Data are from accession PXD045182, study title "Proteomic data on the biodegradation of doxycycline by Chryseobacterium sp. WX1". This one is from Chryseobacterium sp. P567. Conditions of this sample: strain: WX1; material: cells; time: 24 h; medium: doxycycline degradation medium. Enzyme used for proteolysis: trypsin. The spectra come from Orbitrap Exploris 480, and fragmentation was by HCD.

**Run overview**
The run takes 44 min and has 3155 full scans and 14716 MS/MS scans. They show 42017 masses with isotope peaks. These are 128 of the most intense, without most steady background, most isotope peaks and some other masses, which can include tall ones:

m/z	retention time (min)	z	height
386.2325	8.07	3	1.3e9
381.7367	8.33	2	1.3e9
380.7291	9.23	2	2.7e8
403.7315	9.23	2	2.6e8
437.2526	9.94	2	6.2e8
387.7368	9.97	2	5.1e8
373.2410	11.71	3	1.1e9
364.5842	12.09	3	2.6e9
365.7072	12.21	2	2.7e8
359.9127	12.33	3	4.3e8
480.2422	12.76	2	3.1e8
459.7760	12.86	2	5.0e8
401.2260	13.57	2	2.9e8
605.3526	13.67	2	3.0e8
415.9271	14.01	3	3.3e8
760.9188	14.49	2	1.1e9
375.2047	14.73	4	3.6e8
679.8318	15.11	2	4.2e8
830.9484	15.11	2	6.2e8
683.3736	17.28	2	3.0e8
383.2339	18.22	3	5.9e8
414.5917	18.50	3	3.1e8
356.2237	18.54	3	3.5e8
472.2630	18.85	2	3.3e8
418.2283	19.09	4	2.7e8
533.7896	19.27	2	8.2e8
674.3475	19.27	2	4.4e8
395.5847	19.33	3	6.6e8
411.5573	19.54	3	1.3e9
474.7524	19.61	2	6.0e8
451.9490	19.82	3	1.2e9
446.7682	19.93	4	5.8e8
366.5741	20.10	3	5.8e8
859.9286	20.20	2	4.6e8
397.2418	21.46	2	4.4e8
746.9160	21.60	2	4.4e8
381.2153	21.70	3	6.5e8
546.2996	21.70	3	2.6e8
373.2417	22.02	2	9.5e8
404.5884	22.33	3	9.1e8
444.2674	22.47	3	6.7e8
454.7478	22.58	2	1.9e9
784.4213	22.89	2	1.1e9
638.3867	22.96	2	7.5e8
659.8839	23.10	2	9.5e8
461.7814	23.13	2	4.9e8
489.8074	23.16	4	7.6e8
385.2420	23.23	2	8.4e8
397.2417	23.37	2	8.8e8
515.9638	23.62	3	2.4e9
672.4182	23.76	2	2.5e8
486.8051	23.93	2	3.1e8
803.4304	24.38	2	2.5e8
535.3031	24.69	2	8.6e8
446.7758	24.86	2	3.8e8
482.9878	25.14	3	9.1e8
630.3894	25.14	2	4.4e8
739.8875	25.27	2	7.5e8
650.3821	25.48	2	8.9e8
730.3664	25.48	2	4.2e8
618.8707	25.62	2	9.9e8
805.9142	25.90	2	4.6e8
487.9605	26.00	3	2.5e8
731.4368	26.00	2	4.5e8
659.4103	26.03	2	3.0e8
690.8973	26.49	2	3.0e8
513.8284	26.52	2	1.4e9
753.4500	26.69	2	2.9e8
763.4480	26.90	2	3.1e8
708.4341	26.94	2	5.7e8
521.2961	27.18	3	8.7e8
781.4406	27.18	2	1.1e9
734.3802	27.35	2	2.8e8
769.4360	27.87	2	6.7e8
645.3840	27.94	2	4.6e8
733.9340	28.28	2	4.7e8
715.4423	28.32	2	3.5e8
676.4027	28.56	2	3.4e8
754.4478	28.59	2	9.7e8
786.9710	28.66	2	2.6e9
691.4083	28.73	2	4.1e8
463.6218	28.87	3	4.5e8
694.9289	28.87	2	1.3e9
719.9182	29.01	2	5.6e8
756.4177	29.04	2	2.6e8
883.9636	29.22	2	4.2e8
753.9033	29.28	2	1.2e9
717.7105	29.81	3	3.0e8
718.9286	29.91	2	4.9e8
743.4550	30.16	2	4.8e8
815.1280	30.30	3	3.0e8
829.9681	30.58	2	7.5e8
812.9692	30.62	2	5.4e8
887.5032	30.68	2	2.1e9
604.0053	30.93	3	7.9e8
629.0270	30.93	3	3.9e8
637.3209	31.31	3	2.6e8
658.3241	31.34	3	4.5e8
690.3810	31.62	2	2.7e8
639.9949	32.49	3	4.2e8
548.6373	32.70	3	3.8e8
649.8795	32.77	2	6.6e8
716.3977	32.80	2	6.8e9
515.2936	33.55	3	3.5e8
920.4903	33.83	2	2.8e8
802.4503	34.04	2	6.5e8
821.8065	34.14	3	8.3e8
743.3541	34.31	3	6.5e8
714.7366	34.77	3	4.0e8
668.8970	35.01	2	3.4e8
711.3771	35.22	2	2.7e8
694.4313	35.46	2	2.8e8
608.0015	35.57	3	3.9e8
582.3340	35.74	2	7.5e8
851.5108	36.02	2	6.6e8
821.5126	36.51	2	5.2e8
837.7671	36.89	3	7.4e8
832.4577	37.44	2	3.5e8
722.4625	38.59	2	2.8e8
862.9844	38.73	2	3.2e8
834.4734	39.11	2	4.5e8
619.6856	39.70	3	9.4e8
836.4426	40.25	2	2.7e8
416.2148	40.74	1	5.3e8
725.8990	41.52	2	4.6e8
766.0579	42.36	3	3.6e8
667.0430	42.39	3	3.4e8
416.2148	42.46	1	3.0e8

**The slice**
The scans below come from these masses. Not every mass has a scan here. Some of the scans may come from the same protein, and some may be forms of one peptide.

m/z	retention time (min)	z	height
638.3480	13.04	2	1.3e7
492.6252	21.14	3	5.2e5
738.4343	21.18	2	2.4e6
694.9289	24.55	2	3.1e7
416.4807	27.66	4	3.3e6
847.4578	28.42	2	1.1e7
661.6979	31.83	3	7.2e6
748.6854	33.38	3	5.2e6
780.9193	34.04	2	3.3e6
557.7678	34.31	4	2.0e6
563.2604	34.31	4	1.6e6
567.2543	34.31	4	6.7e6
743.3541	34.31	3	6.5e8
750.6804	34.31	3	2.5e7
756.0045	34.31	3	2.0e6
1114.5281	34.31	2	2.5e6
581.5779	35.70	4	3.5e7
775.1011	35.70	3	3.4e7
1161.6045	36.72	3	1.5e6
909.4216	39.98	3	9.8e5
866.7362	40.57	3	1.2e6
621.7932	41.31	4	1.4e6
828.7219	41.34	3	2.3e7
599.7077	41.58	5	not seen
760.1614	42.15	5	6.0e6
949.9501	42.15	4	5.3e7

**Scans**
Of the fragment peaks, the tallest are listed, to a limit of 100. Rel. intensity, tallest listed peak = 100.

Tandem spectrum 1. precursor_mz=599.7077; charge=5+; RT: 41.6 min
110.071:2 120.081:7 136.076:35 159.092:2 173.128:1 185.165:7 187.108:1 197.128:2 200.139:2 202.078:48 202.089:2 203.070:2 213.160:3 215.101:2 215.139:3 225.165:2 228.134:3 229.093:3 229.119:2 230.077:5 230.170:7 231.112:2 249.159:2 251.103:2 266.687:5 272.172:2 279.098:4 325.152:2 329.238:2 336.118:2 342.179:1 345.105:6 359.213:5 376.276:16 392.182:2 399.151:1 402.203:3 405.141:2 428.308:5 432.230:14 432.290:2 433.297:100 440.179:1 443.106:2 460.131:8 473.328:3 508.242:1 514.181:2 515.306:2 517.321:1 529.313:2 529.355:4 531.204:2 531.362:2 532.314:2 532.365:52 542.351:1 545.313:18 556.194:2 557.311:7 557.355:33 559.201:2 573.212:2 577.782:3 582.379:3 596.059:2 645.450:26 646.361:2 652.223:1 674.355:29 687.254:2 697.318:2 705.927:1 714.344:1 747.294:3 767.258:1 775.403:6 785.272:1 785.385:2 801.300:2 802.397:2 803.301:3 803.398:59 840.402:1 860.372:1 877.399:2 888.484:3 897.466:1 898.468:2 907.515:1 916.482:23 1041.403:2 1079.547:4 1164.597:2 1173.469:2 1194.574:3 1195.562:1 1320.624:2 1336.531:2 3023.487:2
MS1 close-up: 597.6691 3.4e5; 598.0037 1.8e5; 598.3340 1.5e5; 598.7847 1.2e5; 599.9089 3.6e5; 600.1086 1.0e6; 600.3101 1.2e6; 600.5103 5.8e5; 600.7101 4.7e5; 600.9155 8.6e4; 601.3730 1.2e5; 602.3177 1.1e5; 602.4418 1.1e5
Best match: [TMT6plex]-SDLEEIYNGSLNNLDDNDVLVGK[TMT6plex]
Estimated confidence: 0.90
Protein: Small ribosomal subunit protein bS1 (AOB46_04880, A0A0N1KSP9, Chryseobacterium indologenes)
Matched peaks: {"y2+": 433.297, "b5+": 803.398, "y3+": 532.365, "imm. Y": 136.076, "b4+": 674.355, "y4+": 645.450, "b6+": 916.482, "b3+": 545.313, "y1+": 376.276, "b2+": 432.230, "int DDND": 460.131, "whole tag": 230.170, "int VL-CO": 185.165, "int DDN": 345.105, "a5+": 775.403, "int DN": 230.077, "y3++": 266.687, "b7+": 1079.547, "int NN": 229.093, "a6+": 888.484, "int LN": 228.134, "int VL": 213.160, "b5-H2O+": 785.385, "a4+": 646.361, "int LN-CO": 200.139, "int DL": 229.119, "int DV": 215.101, "b6-H2O+": 898.468, "b10-NH3+": 1320.624, "a3+": 517.321, "int LNN": 342.179, "int DV-CO": 187.108}

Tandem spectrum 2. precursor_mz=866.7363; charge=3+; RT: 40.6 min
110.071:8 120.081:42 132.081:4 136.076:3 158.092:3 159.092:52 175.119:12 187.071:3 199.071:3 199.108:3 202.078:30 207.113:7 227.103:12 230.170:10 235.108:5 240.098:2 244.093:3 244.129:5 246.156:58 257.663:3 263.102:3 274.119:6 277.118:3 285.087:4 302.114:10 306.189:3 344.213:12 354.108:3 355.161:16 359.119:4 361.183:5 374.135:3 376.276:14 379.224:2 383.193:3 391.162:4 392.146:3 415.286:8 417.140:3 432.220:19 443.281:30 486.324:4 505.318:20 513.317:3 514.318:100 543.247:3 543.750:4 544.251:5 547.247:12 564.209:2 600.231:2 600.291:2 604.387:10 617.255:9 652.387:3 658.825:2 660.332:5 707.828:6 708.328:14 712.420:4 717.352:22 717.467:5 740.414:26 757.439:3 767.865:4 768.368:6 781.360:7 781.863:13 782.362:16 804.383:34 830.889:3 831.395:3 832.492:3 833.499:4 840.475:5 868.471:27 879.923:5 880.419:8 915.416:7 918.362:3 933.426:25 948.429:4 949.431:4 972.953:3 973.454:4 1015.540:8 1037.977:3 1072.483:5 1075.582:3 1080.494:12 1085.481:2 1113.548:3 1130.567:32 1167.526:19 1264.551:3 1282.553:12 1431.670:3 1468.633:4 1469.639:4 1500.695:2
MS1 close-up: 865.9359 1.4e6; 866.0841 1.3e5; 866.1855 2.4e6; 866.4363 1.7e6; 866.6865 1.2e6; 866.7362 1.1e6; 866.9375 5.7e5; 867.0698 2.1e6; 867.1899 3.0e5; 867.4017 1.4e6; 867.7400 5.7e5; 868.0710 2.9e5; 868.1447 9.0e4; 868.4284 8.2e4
Best match: [TMT6plex]-NVAPEQFDWDSFESGLDADAR
Estimated confidence: 0.99
Protein: Small ribosomal subunit protein bS1 (AOB46_04880, A0A0N1KSP9, Chryseobacterium indologenes)
Matched peaks: {"b3+": 514.318, "y2+": 246.156, "imm. W": 159.092, "imm. F": 120.081, "y8+": 804.383, "b8+": 1130.567, "b2+": 443.281, "b6+": 868.471, "b5+": 740.414, "y9+": 933.426, "y7+": 717.352, "y11+": 1167.526, "y4+": 432.220, "int PEQ": 355.161, "y10+": 1080.494, "int PE": 227.103, "b1+": 344.213, "y12+": 1282.553, "y5+": 547.247, "y1+": 175.119, "int DW": 302.114, "whole tag": 230.170, "int PEQFD": 617.255, "a2+": 415.286, "b7+": 1015.540, "int SF-CO": 207.113, "y9-H2O+": 915.416, "int DW-CO": 274.119, "y3+": 361.183, "a6+": 840.475, "int SF": 235.108, "y6+": 660.332, "a3+": 486.324, "y13+ iso1": 1469.639, "int QFD": 391.162, "a5+": 712.420, "y13+": 1468.633, "int FD": 263.102, "int FE": 277.118, "int DWD": 417.140, "b8-NH3+": 1113.548, "int PE-CO": 199.108, "int DA": 187.071, "y12-H2O+": 1264.551, "b10+": 1431.670, "y1-NH3+": 158.092, "int FDWD": 564.209, "b11-H2O+": 1500.695}

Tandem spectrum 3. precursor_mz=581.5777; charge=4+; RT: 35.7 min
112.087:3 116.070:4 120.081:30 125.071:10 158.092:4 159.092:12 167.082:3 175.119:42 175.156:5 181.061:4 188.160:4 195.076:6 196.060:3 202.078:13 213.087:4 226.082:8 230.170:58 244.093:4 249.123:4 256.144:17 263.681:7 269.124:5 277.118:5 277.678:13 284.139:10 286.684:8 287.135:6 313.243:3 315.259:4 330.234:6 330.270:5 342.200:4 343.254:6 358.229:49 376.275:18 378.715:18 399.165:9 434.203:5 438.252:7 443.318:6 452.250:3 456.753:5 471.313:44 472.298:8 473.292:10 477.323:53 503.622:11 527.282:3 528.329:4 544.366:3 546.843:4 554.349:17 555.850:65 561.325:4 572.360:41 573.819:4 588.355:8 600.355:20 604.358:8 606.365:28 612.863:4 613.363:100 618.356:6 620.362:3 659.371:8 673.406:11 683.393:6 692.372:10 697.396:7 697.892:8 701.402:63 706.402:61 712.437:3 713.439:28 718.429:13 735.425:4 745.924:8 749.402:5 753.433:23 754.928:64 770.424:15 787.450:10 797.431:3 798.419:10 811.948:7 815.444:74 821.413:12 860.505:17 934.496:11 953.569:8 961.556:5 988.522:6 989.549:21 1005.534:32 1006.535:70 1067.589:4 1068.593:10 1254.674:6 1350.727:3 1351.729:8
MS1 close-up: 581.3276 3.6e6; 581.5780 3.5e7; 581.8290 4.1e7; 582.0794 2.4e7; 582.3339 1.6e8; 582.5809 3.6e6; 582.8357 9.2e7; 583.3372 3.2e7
Best match: [TMT6plex]-QLTENPWDK[TMT6plex]FETK[TMT6plex]
Estimated confidence: 0.99
Protein: Small ribosomal subunit protein bS1 (AOB46_04880, A0A0N1KSP9, Chryseobacterium indologenes)
Matched peaks: {"y6++": 613.363, "b5+": 815.444, "y5++": 555.850, "y8++": 754.928, "b4+": 701.402, "y7++": 706.402, "whole tag": 230.170, "y2+": 477.323, "b1+": 358.229, "b2+": 471.313, "b3+": 572.360, "imm. F": 120.081, "y3+": 606.365, "y4+": 753.433, "y1+": 376.275, "b3-H2O+": 554.349, "int PW-CO": 256.144, "imm. W": 159.092, "y8+++": 503.622, "a4+": 673.406, "int PW": 284.139, "b5-NH3+": 798.419, "a5+": 787.450, "int DK[TMT6plex]": 473.292, "int PWD": 399.165, "int EN-H2O": 226.082, "y6-H2O++": 604.358, "y3-H2O+": 588.355, "y7-NH3++": 697.892, "y8-H2O++": 745.924, "int WDK[TMT6plex]": 659.371, "y9++": 811.948, "y7-H2O++": 697.396, "a1+": 330.234, "b4-H2O+": 683.393, "a2+": 443.318, "int DK[TMT6plex]FE": 749.402, "int FE": 277.118, "y5-H2O++": 546.843, "int EN": 244.093, "int FE-CO": 249.123, "y4-H2O+": 735.425, "int DK[TMT6plex]F": 620.362, "b5-H2O+": 797.431, "a3+": 544.366}

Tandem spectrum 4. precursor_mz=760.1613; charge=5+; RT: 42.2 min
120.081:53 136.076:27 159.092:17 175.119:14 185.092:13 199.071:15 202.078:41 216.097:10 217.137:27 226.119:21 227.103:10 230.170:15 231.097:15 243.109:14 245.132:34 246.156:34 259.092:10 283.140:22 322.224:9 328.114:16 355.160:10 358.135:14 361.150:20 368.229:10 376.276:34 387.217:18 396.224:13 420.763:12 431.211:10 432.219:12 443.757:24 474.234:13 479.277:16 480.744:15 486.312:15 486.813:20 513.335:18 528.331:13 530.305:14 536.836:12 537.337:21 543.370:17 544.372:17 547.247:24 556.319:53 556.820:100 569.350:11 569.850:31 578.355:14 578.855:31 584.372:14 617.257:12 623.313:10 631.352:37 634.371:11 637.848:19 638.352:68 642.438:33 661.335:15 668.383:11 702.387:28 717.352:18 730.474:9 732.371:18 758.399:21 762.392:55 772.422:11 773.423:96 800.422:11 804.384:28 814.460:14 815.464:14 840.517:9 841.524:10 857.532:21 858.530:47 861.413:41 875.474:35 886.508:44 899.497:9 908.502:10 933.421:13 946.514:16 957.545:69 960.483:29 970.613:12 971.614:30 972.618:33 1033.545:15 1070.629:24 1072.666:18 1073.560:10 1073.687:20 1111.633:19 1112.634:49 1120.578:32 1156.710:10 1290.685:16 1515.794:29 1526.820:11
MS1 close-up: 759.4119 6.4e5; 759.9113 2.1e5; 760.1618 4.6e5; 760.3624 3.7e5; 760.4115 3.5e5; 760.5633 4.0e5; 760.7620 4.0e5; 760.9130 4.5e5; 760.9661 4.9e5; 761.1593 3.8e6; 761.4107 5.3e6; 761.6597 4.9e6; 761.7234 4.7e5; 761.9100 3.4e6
Relative to scan 2, the neutral mass is about 1198.58 Da heavier. The peaks in common include scan 2's y1+, y2+, y4+, y5+, y7+, y8+ and y9+.
Best match: [TMT6plex]-ETNSAEVLLNQNVAPEQFDWDSFESGLDADAR
Estimated confidence: 0.90
Protein: Small ribosomal subunit protein bS1 (AOB46_04880, A0A0N1KSP9, Chryseobacterium indologenes)
Matched peaks: {"imm. F": 120.081, "b6+": 861.413, "y2+": 246.156, "b7+": 960.483, "y8+": 804.384, "y5+": 547.247, "y7+": 717.352, "b5+": 732.371, "imm. W": 159.092, "whole tag": 230.170, "b4+": 661.335, "y1+": 175.119, "y9+": 933.421, "y4+": 432.219, "b8+": 1073.560}

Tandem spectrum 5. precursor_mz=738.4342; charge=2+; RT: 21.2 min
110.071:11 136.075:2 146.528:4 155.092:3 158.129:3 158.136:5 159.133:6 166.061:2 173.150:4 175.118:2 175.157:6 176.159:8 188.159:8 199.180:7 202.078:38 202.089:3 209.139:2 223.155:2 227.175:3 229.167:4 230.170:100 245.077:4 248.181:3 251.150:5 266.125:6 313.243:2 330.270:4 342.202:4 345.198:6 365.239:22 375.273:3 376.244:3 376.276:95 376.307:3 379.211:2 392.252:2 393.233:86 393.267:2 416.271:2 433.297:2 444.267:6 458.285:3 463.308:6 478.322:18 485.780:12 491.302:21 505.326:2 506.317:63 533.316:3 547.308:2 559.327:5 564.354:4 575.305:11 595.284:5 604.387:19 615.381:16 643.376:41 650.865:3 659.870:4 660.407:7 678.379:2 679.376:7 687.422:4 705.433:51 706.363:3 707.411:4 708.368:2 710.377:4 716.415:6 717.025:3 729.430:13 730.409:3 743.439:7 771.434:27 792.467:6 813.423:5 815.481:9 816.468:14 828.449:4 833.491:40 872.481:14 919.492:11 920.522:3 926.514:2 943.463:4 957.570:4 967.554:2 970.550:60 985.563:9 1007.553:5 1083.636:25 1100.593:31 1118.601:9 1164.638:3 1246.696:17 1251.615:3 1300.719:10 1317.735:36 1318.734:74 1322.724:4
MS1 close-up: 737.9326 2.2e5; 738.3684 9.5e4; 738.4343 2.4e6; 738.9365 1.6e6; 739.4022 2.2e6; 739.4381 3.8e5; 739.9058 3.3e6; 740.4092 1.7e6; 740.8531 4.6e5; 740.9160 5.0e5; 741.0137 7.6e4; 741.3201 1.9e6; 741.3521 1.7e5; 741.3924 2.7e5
Best match: [TMT6plex]-YIHQTLDK[TMT6plex]
Estimated confidence: 0.99
Protein: GSCFA domain-containing protein (EG352_20845, A0AAD1DWY1, Chryseobacterium indologenes)
Matched peaks: {"whole tag": 230.170, "y1+": 376.276, "b1+": 393.233, "b2+": 506.317, "y6+": 970.550, "y4+": 705.433, "b3+": 643.376, "y5+": 833.491, "b7+": 1100.593, "b4+": 771.434, "y7+": 1083.636, "a1+": 365.239, "y2+": 491.302, "y3+": 604.387, "a2+": 478.322, "a3+": 615.381, "y5-NH3+": 816.468, "b5+": 872.481, "prec-H2O++": 729.430, "y6++": 485.780, "imm. H": 110.071, "y5-H2O+": 815.481, "b6+": 985.563, "a4+": 743.439, "int HQ": 266.125, "int IH": 251.150, "y4-H2O+": 687.422, "a6+": 957.570, "y7-H2O++": 533.316, "int IHQ": 379.211, "int IH-CO": 223.155, "b6-H2O+": 967.554, "imm. Y": 136.075}

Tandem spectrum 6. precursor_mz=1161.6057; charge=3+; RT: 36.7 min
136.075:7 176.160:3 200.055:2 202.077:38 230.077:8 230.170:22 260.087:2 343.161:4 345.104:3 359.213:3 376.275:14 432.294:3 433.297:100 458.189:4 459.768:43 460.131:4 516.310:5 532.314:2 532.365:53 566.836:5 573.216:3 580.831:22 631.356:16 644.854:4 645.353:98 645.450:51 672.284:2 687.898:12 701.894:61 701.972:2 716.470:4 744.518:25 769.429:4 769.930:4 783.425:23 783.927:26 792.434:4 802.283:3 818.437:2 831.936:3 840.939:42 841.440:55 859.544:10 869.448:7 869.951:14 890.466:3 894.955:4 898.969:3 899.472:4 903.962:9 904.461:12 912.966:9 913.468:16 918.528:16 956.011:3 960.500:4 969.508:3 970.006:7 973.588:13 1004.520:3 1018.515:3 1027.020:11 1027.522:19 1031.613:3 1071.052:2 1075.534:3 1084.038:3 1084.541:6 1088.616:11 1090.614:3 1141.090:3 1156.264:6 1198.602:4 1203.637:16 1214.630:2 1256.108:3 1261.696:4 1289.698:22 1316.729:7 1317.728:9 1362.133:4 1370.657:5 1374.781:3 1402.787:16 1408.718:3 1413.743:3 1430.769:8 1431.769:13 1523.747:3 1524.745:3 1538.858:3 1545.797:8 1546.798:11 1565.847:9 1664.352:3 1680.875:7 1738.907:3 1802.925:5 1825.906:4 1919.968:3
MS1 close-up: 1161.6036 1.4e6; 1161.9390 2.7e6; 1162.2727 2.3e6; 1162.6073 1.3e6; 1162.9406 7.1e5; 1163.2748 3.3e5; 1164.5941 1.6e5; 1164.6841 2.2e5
Compared with scan 1, this peptide measures about 488.29 Da heavier. Shared peaks include scan 1's y1+, y2+, y3+ and y4+.
Best match: [TMT6plex]-EK[TMT6plex]SDLEEIYN[Deamidated]GSLN[Deamidated]NLDDNDVLVGK[TMT6plex]
Estimated confidence: 0.98
Protein: Small ribosomal subunit protein bS1 (AOB46_04880, A0A0N1KSP9, Chryseobacterium indologenes)
Matched peaks: {"y2+": 433.297, "b7++": 645.353, "b8++": 701.894, "b10++ iso1": 841.440, "y3+": 532.365, "y4+": 645.450, "b4++": 459.768, "b10++": 840.939, "b9++ iso1": 783.927, "y5+": 744.518, "b9++": 783.425, "whole tag": 230.170, "b7+": 1289.698, "b6++": 580.831, "b14++ iso1": 1027.522, "b8+": 1402.787, "b12++ iso1": 913.468, "y9+": 1203.637, "b4+": 918.528, "y1+": 376.275, "b11++ iso1": 869.951, "y7+": 973.588, "y11+ iso1": 1431.769, "b12-NH3++": 904.461, "y8+": 1088.616, "b14++": 1027.020, "y12+ iso1": 1546.798, "y6+": 859.544, "b12++": 912.966, "b9+": 1565.847, "b12-H2O++": 903.962, "y10+ iso1": 1317.728, "y11+": 1430.769, "y12+": 1545.797, "int N[Deamidated]N": 230.077, "b13++ iso1": 970.006, "b11++": 869.448, "b10+": 1680.875, "y10+": 1316.729, "imm. Y": 136.075, "b15++ iso1": 1084.541, "y15+": 1802.925, "b5++": 516.310, "int DDND": 460.131, "int LN[Deamidated]N": 343.161, "int N[Deamidated]NLD": 458.189, "b2+": 716.470, "b13-H2O++": 960.500, "a7+": 1261.696, "b1+": 359.213, "b15-NH3++": 1075.534, "b5+": 1031.613, "b13++": 969.508, "int DDN": 345.104, "b10-H2O++": 831.936, "y11-NH3+": 1413.743, "a8+": 1374.781, "b15++": 1084.038, "b14-NH3++": 1018.515, "int N[Deamidated]GS": 260.087}

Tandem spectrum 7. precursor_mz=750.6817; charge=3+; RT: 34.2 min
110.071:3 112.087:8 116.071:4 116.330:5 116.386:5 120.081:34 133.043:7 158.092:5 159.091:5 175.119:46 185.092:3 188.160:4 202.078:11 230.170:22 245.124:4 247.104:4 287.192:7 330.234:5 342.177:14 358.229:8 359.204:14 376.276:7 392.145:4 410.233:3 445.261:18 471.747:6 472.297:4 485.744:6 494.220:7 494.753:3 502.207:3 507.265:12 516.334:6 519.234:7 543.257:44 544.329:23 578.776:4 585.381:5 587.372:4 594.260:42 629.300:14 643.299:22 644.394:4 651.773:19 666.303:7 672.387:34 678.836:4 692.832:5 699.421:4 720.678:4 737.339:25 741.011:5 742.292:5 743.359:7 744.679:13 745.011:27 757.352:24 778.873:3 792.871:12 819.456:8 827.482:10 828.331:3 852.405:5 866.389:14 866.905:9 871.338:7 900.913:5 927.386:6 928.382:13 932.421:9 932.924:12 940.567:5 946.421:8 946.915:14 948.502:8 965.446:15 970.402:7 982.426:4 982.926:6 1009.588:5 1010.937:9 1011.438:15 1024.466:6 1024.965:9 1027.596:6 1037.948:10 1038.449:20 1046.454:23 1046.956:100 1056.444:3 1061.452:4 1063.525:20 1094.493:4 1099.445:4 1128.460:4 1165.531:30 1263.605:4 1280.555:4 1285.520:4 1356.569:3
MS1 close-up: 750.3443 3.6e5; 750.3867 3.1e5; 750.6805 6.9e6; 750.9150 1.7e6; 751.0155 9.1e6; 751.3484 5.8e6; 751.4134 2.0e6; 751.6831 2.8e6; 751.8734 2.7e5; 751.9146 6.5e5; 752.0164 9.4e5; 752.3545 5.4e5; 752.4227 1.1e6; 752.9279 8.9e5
Best match: [TMT6plex]-GASVQFEDAEVEAFC[Carbamidomethyl]PSR, carrying a sodium ion in place of a proton (+21.982 Da) at an undetermined site
Estimated confidence: 0.90
Protein: Small ribosomal subunit protein bS1 (AOB46_04880, A0A0N1KSP9, Chryseobacterium indologenes)
Matched peaks: {"y1+": 175.119, "imm. F": 120.081, "b5+": 672.387, "y10+": 1165.531, "prec-NH3+++": 745.011, "y6+": 737.339, "b4+": 544.329, "whole tag": 230.170, "y11++": 651.773, "b3+": 445.261, "y8+": 965.446, "y16++": 946.915, "y3-NH3+": 342.177, "y7+": 866.389, "y3+": 359.204, "prec-H2O+++": 744.679, "b7+": 948.502, "imm. R-NH3": 112.087, "b2+": 358.229, "b6+": 819.456, "y5+": 666.303, "b1+": 287.192, "imm. C(cam)": 133.043, "y4+": 519.234, "a4+": 516.334, "y17++ iso1": 982.926, "y1-NH3+": 158.092, "a2+": 330.234, "y17++": 982.426, "y2-NH3+": 245.124, "y9+": 1094.493, "y11-NH3+": 1285.520, "a5+": 644.394, "y4-NH3+": 502.207}

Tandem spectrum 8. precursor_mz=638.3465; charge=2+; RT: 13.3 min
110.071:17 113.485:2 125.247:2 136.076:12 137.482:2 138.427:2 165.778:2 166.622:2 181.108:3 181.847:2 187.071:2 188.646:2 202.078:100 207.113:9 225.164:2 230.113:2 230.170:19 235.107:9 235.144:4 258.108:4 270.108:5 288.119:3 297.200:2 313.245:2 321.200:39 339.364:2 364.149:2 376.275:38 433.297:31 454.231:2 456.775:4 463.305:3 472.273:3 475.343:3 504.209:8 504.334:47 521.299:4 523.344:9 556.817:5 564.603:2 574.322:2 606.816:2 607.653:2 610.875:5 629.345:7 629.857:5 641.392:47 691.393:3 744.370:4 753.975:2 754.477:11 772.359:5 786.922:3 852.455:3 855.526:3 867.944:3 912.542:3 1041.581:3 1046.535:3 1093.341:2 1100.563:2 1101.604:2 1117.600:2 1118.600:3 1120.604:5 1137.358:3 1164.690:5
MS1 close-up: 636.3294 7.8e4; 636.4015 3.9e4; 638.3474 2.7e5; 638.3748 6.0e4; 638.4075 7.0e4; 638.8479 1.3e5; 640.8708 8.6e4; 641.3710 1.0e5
Best match: YAEGTIHAGK[TMT6plex]
Estimated confidence: 0.99
Protein: Small ribosomal subunit protein bS1 (AOB46_04880, A0A0N1KSP9, Chryseobacterium indologenes)
Matched peaks: {"y4+": 641.392, "y3+": 504.334, "y1+": 376.275, "y2+": 433.297, "whole tag": 230.170, "imm. H": 110.071, "imm. Y": 136.076, "y5+": 754.477, "b2+": 235.107, "a2+": 207.113, "b5-H2O+": 504.209, "prec-H2O++": 629.345, "int EGT-H2O": 270.108, "y9++": 556.817, "b7+": 772.359, "y8++": 521.299, "a7+": 744.370, "int AEG": 258.108, "y7++": 456.775, "y6+": 855.526, "int EGT": 288.119, "y8+": 1041.581, "y7+": 912.542, "b3+": 364.149, "int EG": 187.071}

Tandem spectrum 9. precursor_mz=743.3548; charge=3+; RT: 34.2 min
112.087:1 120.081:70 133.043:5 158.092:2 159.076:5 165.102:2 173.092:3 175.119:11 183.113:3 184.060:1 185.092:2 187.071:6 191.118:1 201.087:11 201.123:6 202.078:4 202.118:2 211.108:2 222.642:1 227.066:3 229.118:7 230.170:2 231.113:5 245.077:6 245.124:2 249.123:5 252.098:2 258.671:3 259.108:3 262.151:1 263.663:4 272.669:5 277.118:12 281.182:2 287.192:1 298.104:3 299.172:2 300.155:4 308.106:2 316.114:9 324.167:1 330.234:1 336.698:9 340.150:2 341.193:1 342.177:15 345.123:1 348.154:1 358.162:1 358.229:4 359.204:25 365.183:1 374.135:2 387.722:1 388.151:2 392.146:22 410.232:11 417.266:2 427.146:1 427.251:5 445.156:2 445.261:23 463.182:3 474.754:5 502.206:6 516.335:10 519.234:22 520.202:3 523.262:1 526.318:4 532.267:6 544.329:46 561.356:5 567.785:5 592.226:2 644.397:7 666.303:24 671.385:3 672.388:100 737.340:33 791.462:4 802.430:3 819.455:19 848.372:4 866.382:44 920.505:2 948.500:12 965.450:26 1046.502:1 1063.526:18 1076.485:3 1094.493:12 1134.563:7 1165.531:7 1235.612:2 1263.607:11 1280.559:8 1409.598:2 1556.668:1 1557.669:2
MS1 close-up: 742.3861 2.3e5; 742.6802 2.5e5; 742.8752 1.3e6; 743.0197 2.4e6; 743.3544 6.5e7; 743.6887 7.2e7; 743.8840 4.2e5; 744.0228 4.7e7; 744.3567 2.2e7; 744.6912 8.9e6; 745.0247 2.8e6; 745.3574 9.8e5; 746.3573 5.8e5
Relative to scan 7, the neutral mass is about 21.98 Da lighter. Shared peaks include scan 7's y3+, y4+, y5+, y6+, y7+, y8+, y9+ and y10+.
Best match: [TMT6plex]-GASVQFEDAEVEAFC[Carbamidomethyl]PSR
Estimated confidence: 0.99
Protein: Small ribosomal subunit protein bS1 (AOB46_04880, A0A0N1KSP9, Chryseobacterium indologenes)
Matched peaks: {"b5+": 672.388, "imm. F": 120.081, "b4+": 544.329, "y7+": 866.382, "y6+": 737.340, "y8+": 965.450, "y3+": 359.204, "y5+": 666.303, "b3+": 445.261, "int FED": 392.146, "y4+": 519.234, "b6+": 819.455, "b8+": 1063.526, "y3-NH3+": 342.177, "b7+": 948.500, "int FE": 277.118, "y9+": 1094.493, "int AE": 201.087, "b10+": 1263.607, "y1+": 175.119, "a4+": 516.335, "int EDA": 316.114, "y11+": 1280.559, "int EV": 229.118, "b9+": 1134.563, "a5+": 644.397, "y10+": 1165.531, "int DA": 187.071, "y4-NH3+": 502.206, "int ED": 245.077, "int EV-CO": 201.123, "int AS": 159.076, "int FE-CO": 249.123, "imm. C(cam)": 133.043, "b3-H2O+": 427.251, "b2+": 358.229, "y7-H2O+": 848.372, "b4-H2O+": 526.318, "int AEV": 300.155, "a6+": 791.462, "int ED-H2O": 227.066, "int FE-H2O": 259.108, "int QFED": 520.202, "int AE-CO": 173.092, "b6-NH3+": 802.430, "y9-H2O+": 1076.485, "int FEDA": 463.182, "int EDA-H2O": 298.104, "y12+": 1409.598, "a7+": 920.505, "int FED-H2O": 374.135, "whole tag": 230.170, "a3+": 417.266, "int EV-H2O": 211.108, "y2-NH3+": 245.124, "int PS": 185.092, "y1-NH3+": 158.092, "int EVE-H2O": 340.150, "int EDAE": 445.156, "a10+": 1235.612, "y13+ iso1": 1557.669, "int FC[Carbamidomethyl]": 308.106, "y2+": 262.151, "int C[Carbamidomethyl]PS": 345.123, "imm. R-NH3": 112.087, "y13+": 1556.668, "a2+": 330.234, "b8-NH3+": 1046.502, "y3-H2O+": 341.193, "b1+": 287.192, "int EVE": 358.162, "int EAF": 348.154}

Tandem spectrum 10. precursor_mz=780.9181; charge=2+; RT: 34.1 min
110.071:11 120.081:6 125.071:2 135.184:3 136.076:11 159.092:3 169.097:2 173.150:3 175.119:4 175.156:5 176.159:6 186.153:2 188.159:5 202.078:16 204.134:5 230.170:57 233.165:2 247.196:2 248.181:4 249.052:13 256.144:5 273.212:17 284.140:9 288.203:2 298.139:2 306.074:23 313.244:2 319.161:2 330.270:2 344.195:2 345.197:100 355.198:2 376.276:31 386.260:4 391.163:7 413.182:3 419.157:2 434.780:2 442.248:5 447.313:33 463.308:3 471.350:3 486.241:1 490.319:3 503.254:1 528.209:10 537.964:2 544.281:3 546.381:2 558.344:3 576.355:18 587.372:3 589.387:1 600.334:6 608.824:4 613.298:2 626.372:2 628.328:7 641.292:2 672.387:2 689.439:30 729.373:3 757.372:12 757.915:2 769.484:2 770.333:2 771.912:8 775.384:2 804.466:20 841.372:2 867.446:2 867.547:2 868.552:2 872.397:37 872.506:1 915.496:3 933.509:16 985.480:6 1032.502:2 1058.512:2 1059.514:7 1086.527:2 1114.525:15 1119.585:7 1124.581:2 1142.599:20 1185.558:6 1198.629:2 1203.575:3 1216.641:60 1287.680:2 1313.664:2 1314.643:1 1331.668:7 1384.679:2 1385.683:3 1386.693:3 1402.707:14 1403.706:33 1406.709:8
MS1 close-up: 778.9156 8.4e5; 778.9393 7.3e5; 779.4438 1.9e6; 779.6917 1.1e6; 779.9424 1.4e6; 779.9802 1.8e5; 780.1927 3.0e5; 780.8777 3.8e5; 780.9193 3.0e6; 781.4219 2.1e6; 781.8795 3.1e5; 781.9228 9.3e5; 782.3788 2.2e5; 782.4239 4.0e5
Best match: [TMT6plex]-DPWEN[Deamidated]IEAK[TMT6plex]
Estimated confidence: 0.99
Protein: Small ribosomal subunit protein bS1 (AOB46_04880, A0A0N1KSP9, Chryseobacterium indologenes)
Matched peaks: {"b1+": 345.197, "y8+": 1216.641, "whole tag": 230.170, "b5+": 872.397, "y2+": 447.313, "y1+": 376.276, "y4+": 689.439, "y5+": 804.466, "y3+": 576.355, "y6+": 933.509, "b7+": 1114.525, "b4+": 757.372, "int PWEN[Deamidated]": 528.209, "int PW": 284.140, "prec-H2O++": 771.912, "y7+": 1119.585, "b3+": 628.328, "b6+": 985.480, "a3+": 600.334, "b8+": 1185.558, "int PW-CO": 256.144, "b2+": 442.248, "y8++": 608.824, "a4+": 729.373, "int PWE": 413.182, "y6-H2O+": 915.496, "y3-H2O+": 558.344, "imm. W": 159.092, "int PWEN[Deamidated]IE": 770.333, "int PWEN[Deamidated]I": 641.292, "y8-H2O+": 1198.629, "a7+": 1086.527}

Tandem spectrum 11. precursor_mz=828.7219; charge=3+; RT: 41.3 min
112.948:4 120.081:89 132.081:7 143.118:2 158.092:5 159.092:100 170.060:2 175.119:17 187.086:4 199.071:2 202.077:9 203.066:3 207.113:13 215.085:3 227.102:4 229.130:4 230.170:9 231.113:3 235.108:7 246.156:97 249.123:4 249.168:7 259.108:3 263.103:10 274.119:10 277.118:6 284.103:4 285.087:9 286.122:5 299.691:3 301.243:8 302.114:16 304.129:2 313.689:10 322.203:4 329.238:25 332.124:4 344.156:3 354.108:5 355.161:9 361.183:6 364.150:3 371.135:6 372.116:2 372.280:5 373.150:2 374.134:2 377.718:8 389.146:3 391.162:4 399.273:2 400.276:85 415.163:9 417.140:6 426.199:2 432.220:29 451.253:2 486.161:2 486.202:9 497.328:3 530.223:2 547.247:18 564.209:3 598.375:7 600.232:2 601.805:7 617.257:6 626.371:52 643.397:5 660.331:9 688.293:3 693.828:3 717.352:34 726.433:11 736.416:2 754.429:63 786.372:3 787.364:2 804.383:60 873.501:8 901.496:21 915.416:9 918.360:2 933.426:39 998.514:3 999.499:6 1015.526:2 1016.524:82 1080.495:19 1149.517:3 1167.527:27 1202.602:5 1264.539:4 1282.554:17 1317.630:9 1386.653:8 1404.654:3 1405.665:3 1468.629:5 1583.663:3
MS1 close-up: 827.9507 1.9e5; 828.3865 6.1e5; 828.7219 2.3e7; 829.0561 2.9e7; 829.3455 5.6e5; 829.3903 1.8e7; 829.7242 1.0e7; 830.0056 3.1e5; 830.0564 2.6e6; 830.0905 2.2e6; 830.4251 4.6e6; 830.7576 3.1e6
Against scan 2, this peptide measures about 114.04 Da lighter. Shared peaks include scan 2's y6+, y7+, y8+, y9+, y10+, y11+, y12+ and y13+. Shifted by that mass: scan 2's b2+ to 329.238 (b1+ here), b3+ to 400.276 (b2+ here), b5+ to 626.371 (b4+ here), b6+ to 754.429 (b5+ here), b7+ to 901.496 (b6+ here).
Best match: [TMT6plex]-VAPEQFDWDSFESGLDADAR
Estimated confidence: 0.99
Protein: Small ribosomal subunit protein bS1 (AOB46_04880, A0A0N1KSP9, Chryseobacterium indologenes)
Matched peaks: {"imm. W": 159.092, "y2+": 246.156, "imm. F": 120.081, "b2+": 400.276, "b7+": 1016.524, "b5+": 754.429, "y8+": 804.383, "b4+": 626.371, "y9+": 933.426, "y7+": 717.352, "y4+": 432.220, "y11+": 1167.527, "b1+": 329.238, "b6+": 901.496, "y10+": 1080.495, "y5+": 547.247, "y12+": 1282.554, "y1+": 175.119, "int DW": 302.114, "int SF-CO": 207.113, "a5+": 726.433, "int DW-CO": 274.119, "int FD": 263.103, "whole tag": 230.170, "int PEQ": 355.161, "y9-H2O+": 915.416, "y6+": 660.331, "b9+": 1317.630, "a6+": 873.501, "a1+": 301.243, "b10-H2O+": 1386.653, "int SF": 235.108, "a4+": 598.375, "y3+": 361.183, "int FE": 277.118, "int WDS-H2O": 371.135, "int DWD": 417.140, "b7-NH3+": 999.499, "int PEQFD": 617.257, "a2+": 372.280, "y13+": 1468.629, "y1-NH3+": 158.092, "b8+": 1202.602, "y2-NH3+": 229.130, "int PE": 227.102, "int QFD": 391.162, "int FE-CO": 249.123, "y12-H2O+": 1264.539, "y11-H2O+": 1149.517, "int SFE": 364.150, "b3+": 497.328, "int DS": 203.066, "b10+ iso1": 1405.665, "int FDWD": 564.209, "int WDS": 389.146, "y3-NH3+": 344.156, "int FE-H2O": 259.108, "y14+": 1583.663, "b10+": 1404.654, "b7-H2O+": 998.514, "y8-H2O+": 786.372, "int APEQ": 426.199, "b5-H2O+": 736.416, "y8-NH3+": 787.364, "y5-NH3+": 530.223}

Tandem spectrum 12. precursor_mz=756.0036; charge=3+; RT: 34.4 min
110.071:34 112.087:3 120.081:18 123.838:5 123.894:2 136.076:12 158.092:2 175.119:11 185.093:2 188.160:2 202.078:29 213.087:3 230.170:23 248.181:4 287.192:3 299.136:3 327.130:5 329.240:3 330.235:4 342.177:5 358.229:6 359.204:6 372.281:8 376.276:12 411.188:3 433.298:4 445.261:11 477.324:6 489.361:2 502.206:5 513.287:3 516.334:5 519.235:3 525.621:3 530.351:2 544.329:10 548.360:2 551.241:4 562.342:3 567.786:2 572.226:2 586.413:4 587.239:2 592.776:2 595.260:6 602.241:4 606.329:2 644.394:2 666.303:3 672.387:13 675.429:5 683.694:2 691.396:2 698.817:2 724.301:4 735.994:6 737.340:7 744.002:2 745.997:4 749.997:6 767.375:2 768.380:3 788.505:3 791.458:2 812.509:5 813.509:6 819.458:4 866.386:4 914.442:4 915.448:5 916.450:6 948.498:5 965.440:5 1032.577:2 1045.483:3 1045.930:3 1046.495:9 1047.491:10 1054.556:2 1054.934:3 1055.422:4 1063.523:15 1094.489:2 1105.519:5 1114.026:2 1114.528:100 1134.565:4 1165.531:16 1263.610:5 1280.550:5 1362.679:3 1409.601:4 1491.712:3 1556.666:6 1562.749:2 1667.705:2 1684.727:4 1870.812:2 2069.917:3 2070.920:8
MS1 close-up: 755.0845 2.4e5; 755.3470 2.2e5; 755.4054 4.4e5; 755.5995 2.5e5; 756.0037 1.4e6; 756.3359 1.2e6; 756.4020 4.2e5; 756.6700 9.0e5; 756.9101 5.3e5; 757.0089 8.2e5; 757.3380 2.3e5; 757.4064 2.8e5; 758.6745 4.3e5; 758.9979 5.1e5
Compared with scan 9, the neutral mass is about 37.95 Da heavier. Shared peaks include that scan's b8+, b9+, b10+, y1+, y3+, y4+, y5+ and y6+.
Best match: [TMT6plex]-GASVQFEDAEVEAFC[Carbamidomethyl]PSR with a calcium ion in place of two protons (+37.947 Da); the site is not settled
Estimated confidence: 0.90
Protein: Small ribosomal subunit protein bS1 (AOB46_04880, A0A0N1KSP9, Chryseobacterium indologenes)
Matched peaks: {"whole tag": 230.170, "imm. F": 120.081, "b8+": 1063.523, "b5+": 672.387, "y1+": 175.119, "b3+": 445.261, "b4+": 544.329, "b8-NH3+ iso1": 1047.491, "b8-NH3+": 1046.495, "y6+": 737.340, "prec-H2O+++": 749.997, "y3+": 359.204, "b2+": 358.229, "y3-NH3+": 342.177, "b7+": 948.498, "y8++": 502.206, "a4+": 516.334, "b10+": 1263.610, "a2+": 330.235, "y10++": 602.241, "b6+": 819.458, "b9+": 1134.565, "imm. R-NH3": 112.087, "y4+": 519.235, "b1+": 287.192, "b11+": 1362.679, "y5+": 666.303, "a6+": 791.458, "a5+": 644.394, "y1-NH3+": 158.092}

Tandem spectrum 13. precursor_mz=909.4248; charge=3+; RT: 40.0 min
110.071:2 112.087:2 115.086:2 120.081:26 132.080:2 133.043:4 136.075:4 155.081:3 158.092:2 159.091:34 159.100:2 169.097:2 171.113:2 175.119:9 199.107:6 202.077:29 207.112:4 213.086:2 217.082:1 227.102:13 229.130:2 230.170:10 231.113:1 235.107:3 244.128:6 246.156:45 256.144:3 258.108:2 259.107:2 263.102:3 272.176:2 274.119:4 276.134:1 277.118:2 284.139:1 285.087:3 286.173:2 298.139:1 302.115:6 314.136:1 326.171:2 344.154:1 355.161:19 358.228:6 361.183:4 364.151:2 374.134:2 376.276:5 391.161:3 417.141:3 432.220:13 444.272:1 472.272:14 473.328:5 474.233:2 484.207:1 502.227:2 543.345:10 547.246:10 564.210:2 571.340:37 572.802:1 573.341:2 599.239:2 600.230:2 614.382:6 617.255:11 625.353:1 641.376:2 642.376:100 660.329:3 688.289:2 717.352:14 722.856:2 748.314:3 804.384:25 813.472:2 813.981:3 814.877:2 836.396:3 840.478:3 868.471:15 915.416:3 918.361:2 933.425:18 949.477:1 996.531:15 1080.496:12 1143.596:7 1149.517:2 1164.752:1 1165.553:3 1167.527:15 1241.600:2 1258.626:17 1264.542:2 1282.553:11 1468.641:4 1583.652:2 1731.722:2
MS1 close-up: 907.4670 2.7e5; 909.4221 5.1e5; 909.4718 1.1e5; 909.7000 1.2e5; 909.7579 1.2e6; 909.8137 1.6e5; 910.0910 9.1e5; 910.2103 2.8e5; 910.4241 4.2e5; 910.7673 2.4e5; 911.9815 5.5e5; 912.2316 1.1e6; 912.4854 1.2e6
Relative to scan 2, this peptide measures about 128.07 Da heavier. The peaks in common include that scan's y6+, y7+, y8+, y9+, y10+, y11+, y12+ and y13+. Moved by the same mass: scan 2's b1+ to 472.272 (b2+ here), b2+ to 571.340 (b3+ here), b3+ to 642.376 (b4+ here), b5+ to 868.471 (b6+ here), b6+ to 996.531 (b7+ here).
Best match: [TMT6plex]-QNVAPEQFDWDSFESGLDADAR
Estimated confidence: 0.99
Protein: Small ribosomal subunit protein bS1 (AOB46_04880, A0A0N1KSP9, Chryseobacterium indologenes)
Matched peaks: {"b4+": 642.376, "y2+": 246.156, "b3+": 571.340, "imm. W": 159.091, "imm. F": 120.081, "y8+": 804.384, "int PEQ": 355.161, "y9+": 933.425, "b9+": 1258.626, "b6+": 868.471, "b7+": 996.531, "y11+": 1167.527, "b2+": 472.272, "y7+": 717.352, "int PE": 227.102, "y4+": 432.220, "y10+": 1080.496, "int PEQFD": 617.255, "y12+": 1282.553, "a3+": 543.345, "whole tag": 230.170, "y5+": 547.246, "y1+": 175.119, "b8+": 1143.596, "a4+": 614.382, "int DW": 302.115, "int PE-CO": 199.107, "b1+": 358.228, "y13+": 1468.641, "int SF-CO": 207.112, "y3+": 361.183, "int DW-CO": 274.119, "int QFD": 391.161, "y9-H2O+": 915.416, "int SF": 235.107, "y6+": 660.329, "a6+": 840.478, "int FD": 263.102, "int DWD": 417.141, "y1-NH3+": 158.092, "b9-NH3+": 1241.600, "int PEQF": 502.227, "y14+": 1583.652, "y11-H2O+": 1149.517, "int FE": 277.118, "y12-H2O+": 1264.542, "int FDWD": 564.210, "int VA": 171.113, "int EQ": 258.108, "imm. R-NH3": 112.087, "int AP": 169.097, "y2-NH3+": 229.130, "int SFE": 364.151, "int FE-H2O": 259.107, "b4-NH3+": 625.353, "int QF": 276.134, "y3-NH3+": 344.154, "int APE": 298.139, "int ES": 217.082, "a2+": 444.272}

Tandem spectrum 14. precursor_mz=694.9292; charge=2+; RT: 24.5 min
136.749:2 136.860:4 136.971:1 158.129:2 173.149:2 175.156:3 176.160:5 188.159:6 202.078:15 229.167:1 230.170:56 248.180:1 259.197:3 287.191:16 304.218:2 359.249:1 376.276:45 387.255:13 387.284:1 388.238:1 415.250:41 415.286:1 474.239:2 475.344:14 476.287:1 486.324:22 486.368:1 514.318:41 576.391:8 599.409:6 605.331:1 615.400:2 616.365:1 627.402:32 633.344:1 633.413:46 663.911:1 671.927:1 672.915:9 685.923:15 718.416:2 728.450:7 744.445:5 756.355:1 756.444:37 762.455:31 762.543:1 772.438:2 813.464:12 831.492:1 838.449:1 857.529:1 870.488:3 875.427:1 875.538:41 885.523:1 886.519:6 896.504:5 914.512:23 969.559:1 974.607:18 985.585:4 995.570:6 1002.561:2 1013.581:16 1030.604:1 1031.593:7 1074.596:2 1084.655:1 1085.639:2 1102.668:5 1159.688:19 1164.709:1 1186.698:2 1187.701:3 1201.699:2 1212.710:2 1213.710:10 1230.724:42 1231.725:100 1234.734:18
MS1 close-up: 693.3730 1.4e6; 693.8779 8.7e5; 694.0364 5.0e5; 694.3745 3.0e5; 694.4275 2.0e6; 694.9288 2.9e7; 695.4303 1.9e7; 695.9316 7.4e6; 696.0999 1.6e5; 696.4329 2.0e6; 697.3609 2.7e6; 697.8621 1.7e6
Best match: [TMT6plex]-GQVLEGTVK[TMT6plex]
Estimated confidence: 0.99
Protein: Small ribosomal subunit protein bS1 (AOB46_04880, A0A0N1KSP9, Chryseobacterium indologenes)
Matched peaks: {"whole tag": 230.170, "y4+": 633.413, "y1+": 376.276, "b2+": 415.250, "y6+": 875.538, "b3+": 514.318, "b5+": 756.444, "b4+": 627.402, "y5+": 762.455, "b7+": 914.512, "a3+": 486.324, "y7+": 974.607, "b1+": 287.191, "b8+": 1013.581, "prec-H2O++": 685.923, "y2+": 475.344, "a2+": 387.255, "b6+": 813.464, "y3+": 576.391, "a5+": 728.450, "a4+": 599.409, "b8-H2O+": 995.570, "a7+": 886.519, "b7-H2O+": 896.504, "y5-H2O+": 744.445, "y8+": 1102.668, "a8+": 985.585, "a1+": 259.197, "y4-H2O+": 615.400, "y8-NH3+": 1085.639, "y6-H2O+": 857.529, "y1-NH3+": 359.249, "y8-H2O+": 1084.655}

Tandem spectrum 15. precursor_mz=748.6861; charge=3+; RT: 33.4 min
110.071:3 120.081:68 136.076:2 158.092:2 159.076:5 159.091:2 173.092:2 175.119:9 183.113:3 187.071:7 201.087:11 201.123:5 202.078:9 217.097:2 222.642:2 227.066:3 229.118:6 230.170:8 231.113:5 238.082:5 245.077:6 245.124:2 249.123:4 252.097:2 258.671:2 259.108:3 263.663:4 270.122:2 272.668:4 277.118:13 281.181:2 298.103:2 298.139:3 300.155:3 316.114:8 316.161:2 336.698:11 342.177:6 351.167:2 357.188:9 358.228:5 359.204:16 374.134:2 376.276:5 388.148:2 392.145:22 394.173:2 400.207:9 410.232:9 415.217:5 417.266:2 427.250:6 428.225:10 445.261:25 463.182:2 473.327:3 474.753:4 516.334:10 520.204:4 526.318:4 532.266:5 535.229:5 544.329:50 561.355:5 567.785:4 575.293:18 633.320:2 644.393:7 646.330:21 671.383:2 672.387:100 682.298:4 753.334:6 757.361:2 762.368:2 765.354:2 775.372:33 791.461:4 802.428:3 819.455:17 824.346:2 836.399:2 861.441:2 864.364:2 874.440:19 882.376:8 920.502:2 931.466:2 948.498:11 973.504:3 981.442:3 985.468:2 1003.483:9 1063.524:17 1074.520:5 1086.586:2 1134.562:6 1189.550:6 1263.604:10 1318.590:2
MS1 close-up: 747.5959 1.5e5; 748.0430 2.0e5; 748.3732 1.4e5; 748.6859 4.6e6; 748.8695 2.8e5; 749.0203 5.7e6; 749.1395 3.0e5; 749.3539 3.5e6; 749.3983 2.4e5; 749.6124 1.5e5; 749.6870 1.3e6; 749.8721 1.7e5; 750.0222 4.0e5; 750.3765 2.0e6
Against scan 9, this peptide measures about 15.99 Da heavier. Recurring here: that scan's b4+, b5+, b6+, b7+, b8+, b9+, b10+ and y1+. Moved by the same mass: that scan's y4+ to 535.229, y5+ to 682.298, y6+ to 753.334, y7+ to 882.376, y8+ to 981.442.
Best match: [TMT6plex]-GASVQFEDAEVEAFC[Carbamidomethyl]P[Oxidation]SR
Estimated confidence: 0.65
Protein: Small ribosomal subunit protein bS1 (AOB46_04880, A0A0N1KSP9, Chryseobacterium indologenes), if the peptide is right
Matched peaks: {"b5+": 672.387, "imm. F": 120.081, "b4+": 544.329, "b3+": 445.261, "int FED": 392.145, "b6+": 819.455, "b8+": 1063.524, "int FE": 277.118, "b7+": 948.498, "int AE": 201.087, "b10+": 1263.604, "a4+": 516.334, "y3-H2O+": 357.188, "y1+": 175.119, "int EDA": 316.114, "whole tag": 230.170, "y7+": 882.376, "a5+": 644.393, "int DA": 187.071, "int EV": 229.118, "y6+": 753.334, "b3-H2O+": 427.250, "int ED": 245.077, "b9+": 1134.562, "y4+": 535.229, "int AS": 159.076, "int EV-CO": 201.123, "b2+": 358.228, "int FE-CO": 249.123, "b4-H2O+": 526.318, "y5+": 682.298, "int QFED": 520.204, "a6+": 791.461, "y8+": 981.442, "int FE-H2O": 259.108, "int ED-H2O": 227.066, "b6-NH3+": 802.428, "int AEV": 300.155, "int FEDA": 463.182, "int AE-CO": 173.092, "int EDA-H2O": 298.103, "a7+": 920.502, "y7-H2O+": 864.364, "y2-NH3+": 245.124, "a3+": 417.266, "int FED-H2O": 374.134, "y1-NH3+": 158.092, "b7-NH3+": 931.466}

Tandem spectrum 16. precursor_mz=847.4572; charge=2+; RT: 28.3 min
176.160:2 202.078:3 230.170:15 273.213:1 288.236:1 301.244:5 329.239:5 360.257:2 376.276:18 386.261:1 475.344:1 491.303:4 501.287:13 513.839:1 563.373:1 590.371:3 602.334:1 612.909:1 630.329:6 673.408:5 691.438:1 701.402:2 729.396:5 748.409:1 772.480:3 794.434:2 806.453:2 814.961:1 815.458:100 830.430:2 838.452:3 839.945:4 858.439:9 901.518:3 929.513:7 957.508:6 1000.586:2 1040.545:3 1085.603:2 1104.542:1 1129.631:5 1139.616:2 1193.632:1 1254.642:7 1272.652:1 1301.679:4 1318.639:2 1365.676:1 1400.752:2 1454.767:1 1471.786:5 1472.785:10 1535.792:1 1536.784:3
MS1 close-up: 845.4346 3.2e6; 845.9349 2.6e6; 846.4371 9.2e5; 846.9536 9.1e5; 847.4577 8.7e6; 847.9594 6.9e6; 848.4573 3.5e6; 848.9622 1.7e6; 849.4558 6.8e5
Best match: [TMT6plex]-VGDEVEVM[Oxidation]VDK[TMT6plex]
Estimated confidence: 0.99
Protein: Small ribosomal subunit protein bS1 (AOB46_04880, A0A0N1KSP9, Chryseobacterium indologenes)
Matched peaks: {"prec-CH4SO++": 815.458, "y1+": 376.276, "whole tag": 230.170, "b3+": 501.287, "b6+": 858.439, "a7+": 929.513, "b10-CH4SO+": 1254.642, "b7+": 957.508, "b4+": 630.329, "y4-CH4SO+": 673.408, "a1+": 301.244, "b1+": 329.239, "y8-CH4SO+": 1129.631, "b5+": 729.396, "y10-CH4SO+": 1301.679, "y2+": 491.303, "y5-CH4SO+": 772.480, "prec-H2O++": 838.452, "y6-CH4SO+": 901.518, "y3+": 590.371, "b8-CH4SO+": 1040.545, "a5+": 701.402, "y7-CH4SO+": 1000.586, "b10+": 1318.639, "b9-CH4SO+": 1139.616, "a4+": 602.334, "b2+": 386.261, "y10+": 1365.676, "b8+": 1104.542, "y8+": 1193.632}

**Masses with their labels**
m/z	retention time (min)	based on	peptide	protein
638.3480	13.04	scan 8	YAEGTIHAGK[TMT6plex]	Small ribosomal subunit protein bS1 (A0A0N1KSP9)
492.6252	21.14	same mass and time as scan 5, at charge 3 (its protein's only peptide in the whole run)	[TMT6plex]-YIHQTLDK[TMT6plex]	GSCFA domain-containing protein (A0AAD1DWY1) (rests on one peptide)
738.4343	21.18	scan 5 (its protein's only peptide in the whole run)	[TMT6plex]-YIHQTLDK[TMT6plex]	GSCFA domain-containing protein (A0AAD1DWY1) (rests on one peptide)
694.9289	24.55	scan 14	[TMT6plex]-GQVLEGTVK[TMT6plex]	Small ribosomal subunit protein bS1 (A0A0N1KSP9)
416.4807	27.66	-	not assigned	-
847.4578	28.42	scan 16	[TMT6plex]-VGDEVEVM[Oxidation]VDK[TMT6plex]	Small ribosomal subunit protein bS1 (A0A0N1KSP9)
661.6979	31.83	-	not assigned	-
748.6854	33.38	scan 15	[TMT6plex]-GASVQFEDAEVEAFC[Carbamidomethyl]P[Oxidation]SR (uncertain)	Small ribosomal subunit protein bS1 (A0A0N1KSP9), if the peptide is right
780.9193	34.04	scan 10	[TMT6plex]-DPWEN[Deamidated]IEAK[TMT6plex]	Small ribosomal subunit protein bS1 (A0A0N1KSP9)
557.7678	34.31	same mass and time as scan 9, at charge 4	[TMT6plex]-GASVQFEDAEVEAFC[Carbamidomethyl]PSR	Small ribosomal subunit protein bS1 (A0A0N1KSP9)
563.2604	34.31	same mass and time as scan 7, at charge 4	[TMT6plex]-GASVQFEDAEVEAFC[Carbamidomethyl]PSR plus a sodium ion in place of a proton (+21.982 Da), site not determined	Small ribosomal subunit protein bS1 (A0A0N1KSP9)
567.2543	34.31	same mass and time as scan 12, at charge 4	[TMT6plex]-GASVQFEDAEVEAFC[Carbamidomethyl]PSR plus a calcium ion in place of two protons (+37.947 Da), site not determined	Small ribosomal subunit protein bS1 (A0A0N1KSP9)
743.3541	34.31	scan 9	[TMT6plex]-GASVQFEDAEVEAFC[Carbamidomethyl]PSR	Small ribosomal subunit protein bS1 (A0A0N1KSP9)
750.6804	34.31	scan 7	[TMT6plex]-GASVQFEDAEVEAFC[Carbamidomethyl]PSR plus a sodium ion in place of a proton (+21.982 Da), site not determined	Small ribosomal subunit protein bS1 (A0A0N1KSP9)
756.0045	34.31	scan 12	[TMT6plex]-GASVQFEDAEVEAFC[Carbamidomethyl]PSR and a calcium ion in place of two protons (+37.947 Da), position not fixed by the fragments	Small ribosomal subunit protein bS1 (A0A0N1KSP9)
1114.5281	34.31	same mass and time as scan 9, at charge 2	[TMT6plex]-GASVQFEDAEVEAFC[Carbamidomethyl]PSR	Small ribosomal subunit protein bS1 (A0A0N1KSP9)
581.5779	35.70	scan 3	[TMT6plex]-QLTENPWDK[TMT6plex]FETK[TMT6plex]	Small ribosomal subunit protein bS1 (A0A0N1KSP9)
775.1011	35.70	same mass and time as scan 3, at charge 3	[TMT6plex]-QLTENPWDK[TMT6plex]FETK[TMT6plex]	Small ribosomal subunit protein bS1 (A0A0N1KSP9)
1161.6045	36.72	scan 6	[TMT6plex]-EK[TMT6plex]SDLEEIYN[Deamidated]GSLN[Deamidated]NLDDNDVLVGK[TMT6plex]	Small ribosomal subunit protein bS1 (A0A0N1KSP9)
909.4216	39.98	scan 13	[TMT6plex]-QNVAPEQFDWDSFESGLDADAR	Small ribosomal subunit protein bS1 (A0A0N1KSP9)
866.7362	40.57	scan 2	[TMT6plex]-NVAPEQFDWDSFESGLDADAR	Small ribosomal subunit protein bS1 (A0A0N1KSP9)
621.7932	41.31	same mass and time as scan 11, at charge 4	[TMT6plex]-VAPEQFDWDSFESGLDADAR	Small ribosomal subunit protein bS1 (A0A0N1KSP9)
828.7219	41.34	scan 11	[TMT6plex]-VAPEQFDWDSFESGLDADAR	Small ribosomal subunit protein bS1 (A0A0N1KSP9)
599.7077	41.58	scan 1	[TMT6plex]-SDLEEIYNGSLNNLDDNDVLVGK[TMT6plex]	Small ribosomal subunit protein bS1 (A0A0N1KSP9)
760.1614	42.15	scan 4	[TMT6plex]-ETNSAEVLLNQNVAPEQFDWDSFESGLDADAR	Small ribosomal subunit protein bS1 (A0A0N1KSP9)
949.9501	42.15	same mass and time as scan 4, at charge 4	[TMT6plex]-ETNSAEVLLNQNVAPEQFDWDSFESGLDADAR	Small ribosomal subunit protein bS1 (A0A0N1KSP9)

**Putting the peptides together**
- Scans 1, 2, 3, 4, 6, 7, 8, 9, 10, 11, 12, 13, 14 and 16: 12 peptides of Small ribosomal subunit protein bS1 (AOB46_04880, A0A0N1KSP9, Chryseobacterium indologenes). These scans cover residues 4-35, 37-61, 95-105, 223-231, 383-391, 466-488 and 496-513 of its 596 residues. Scan 15 may belong here too.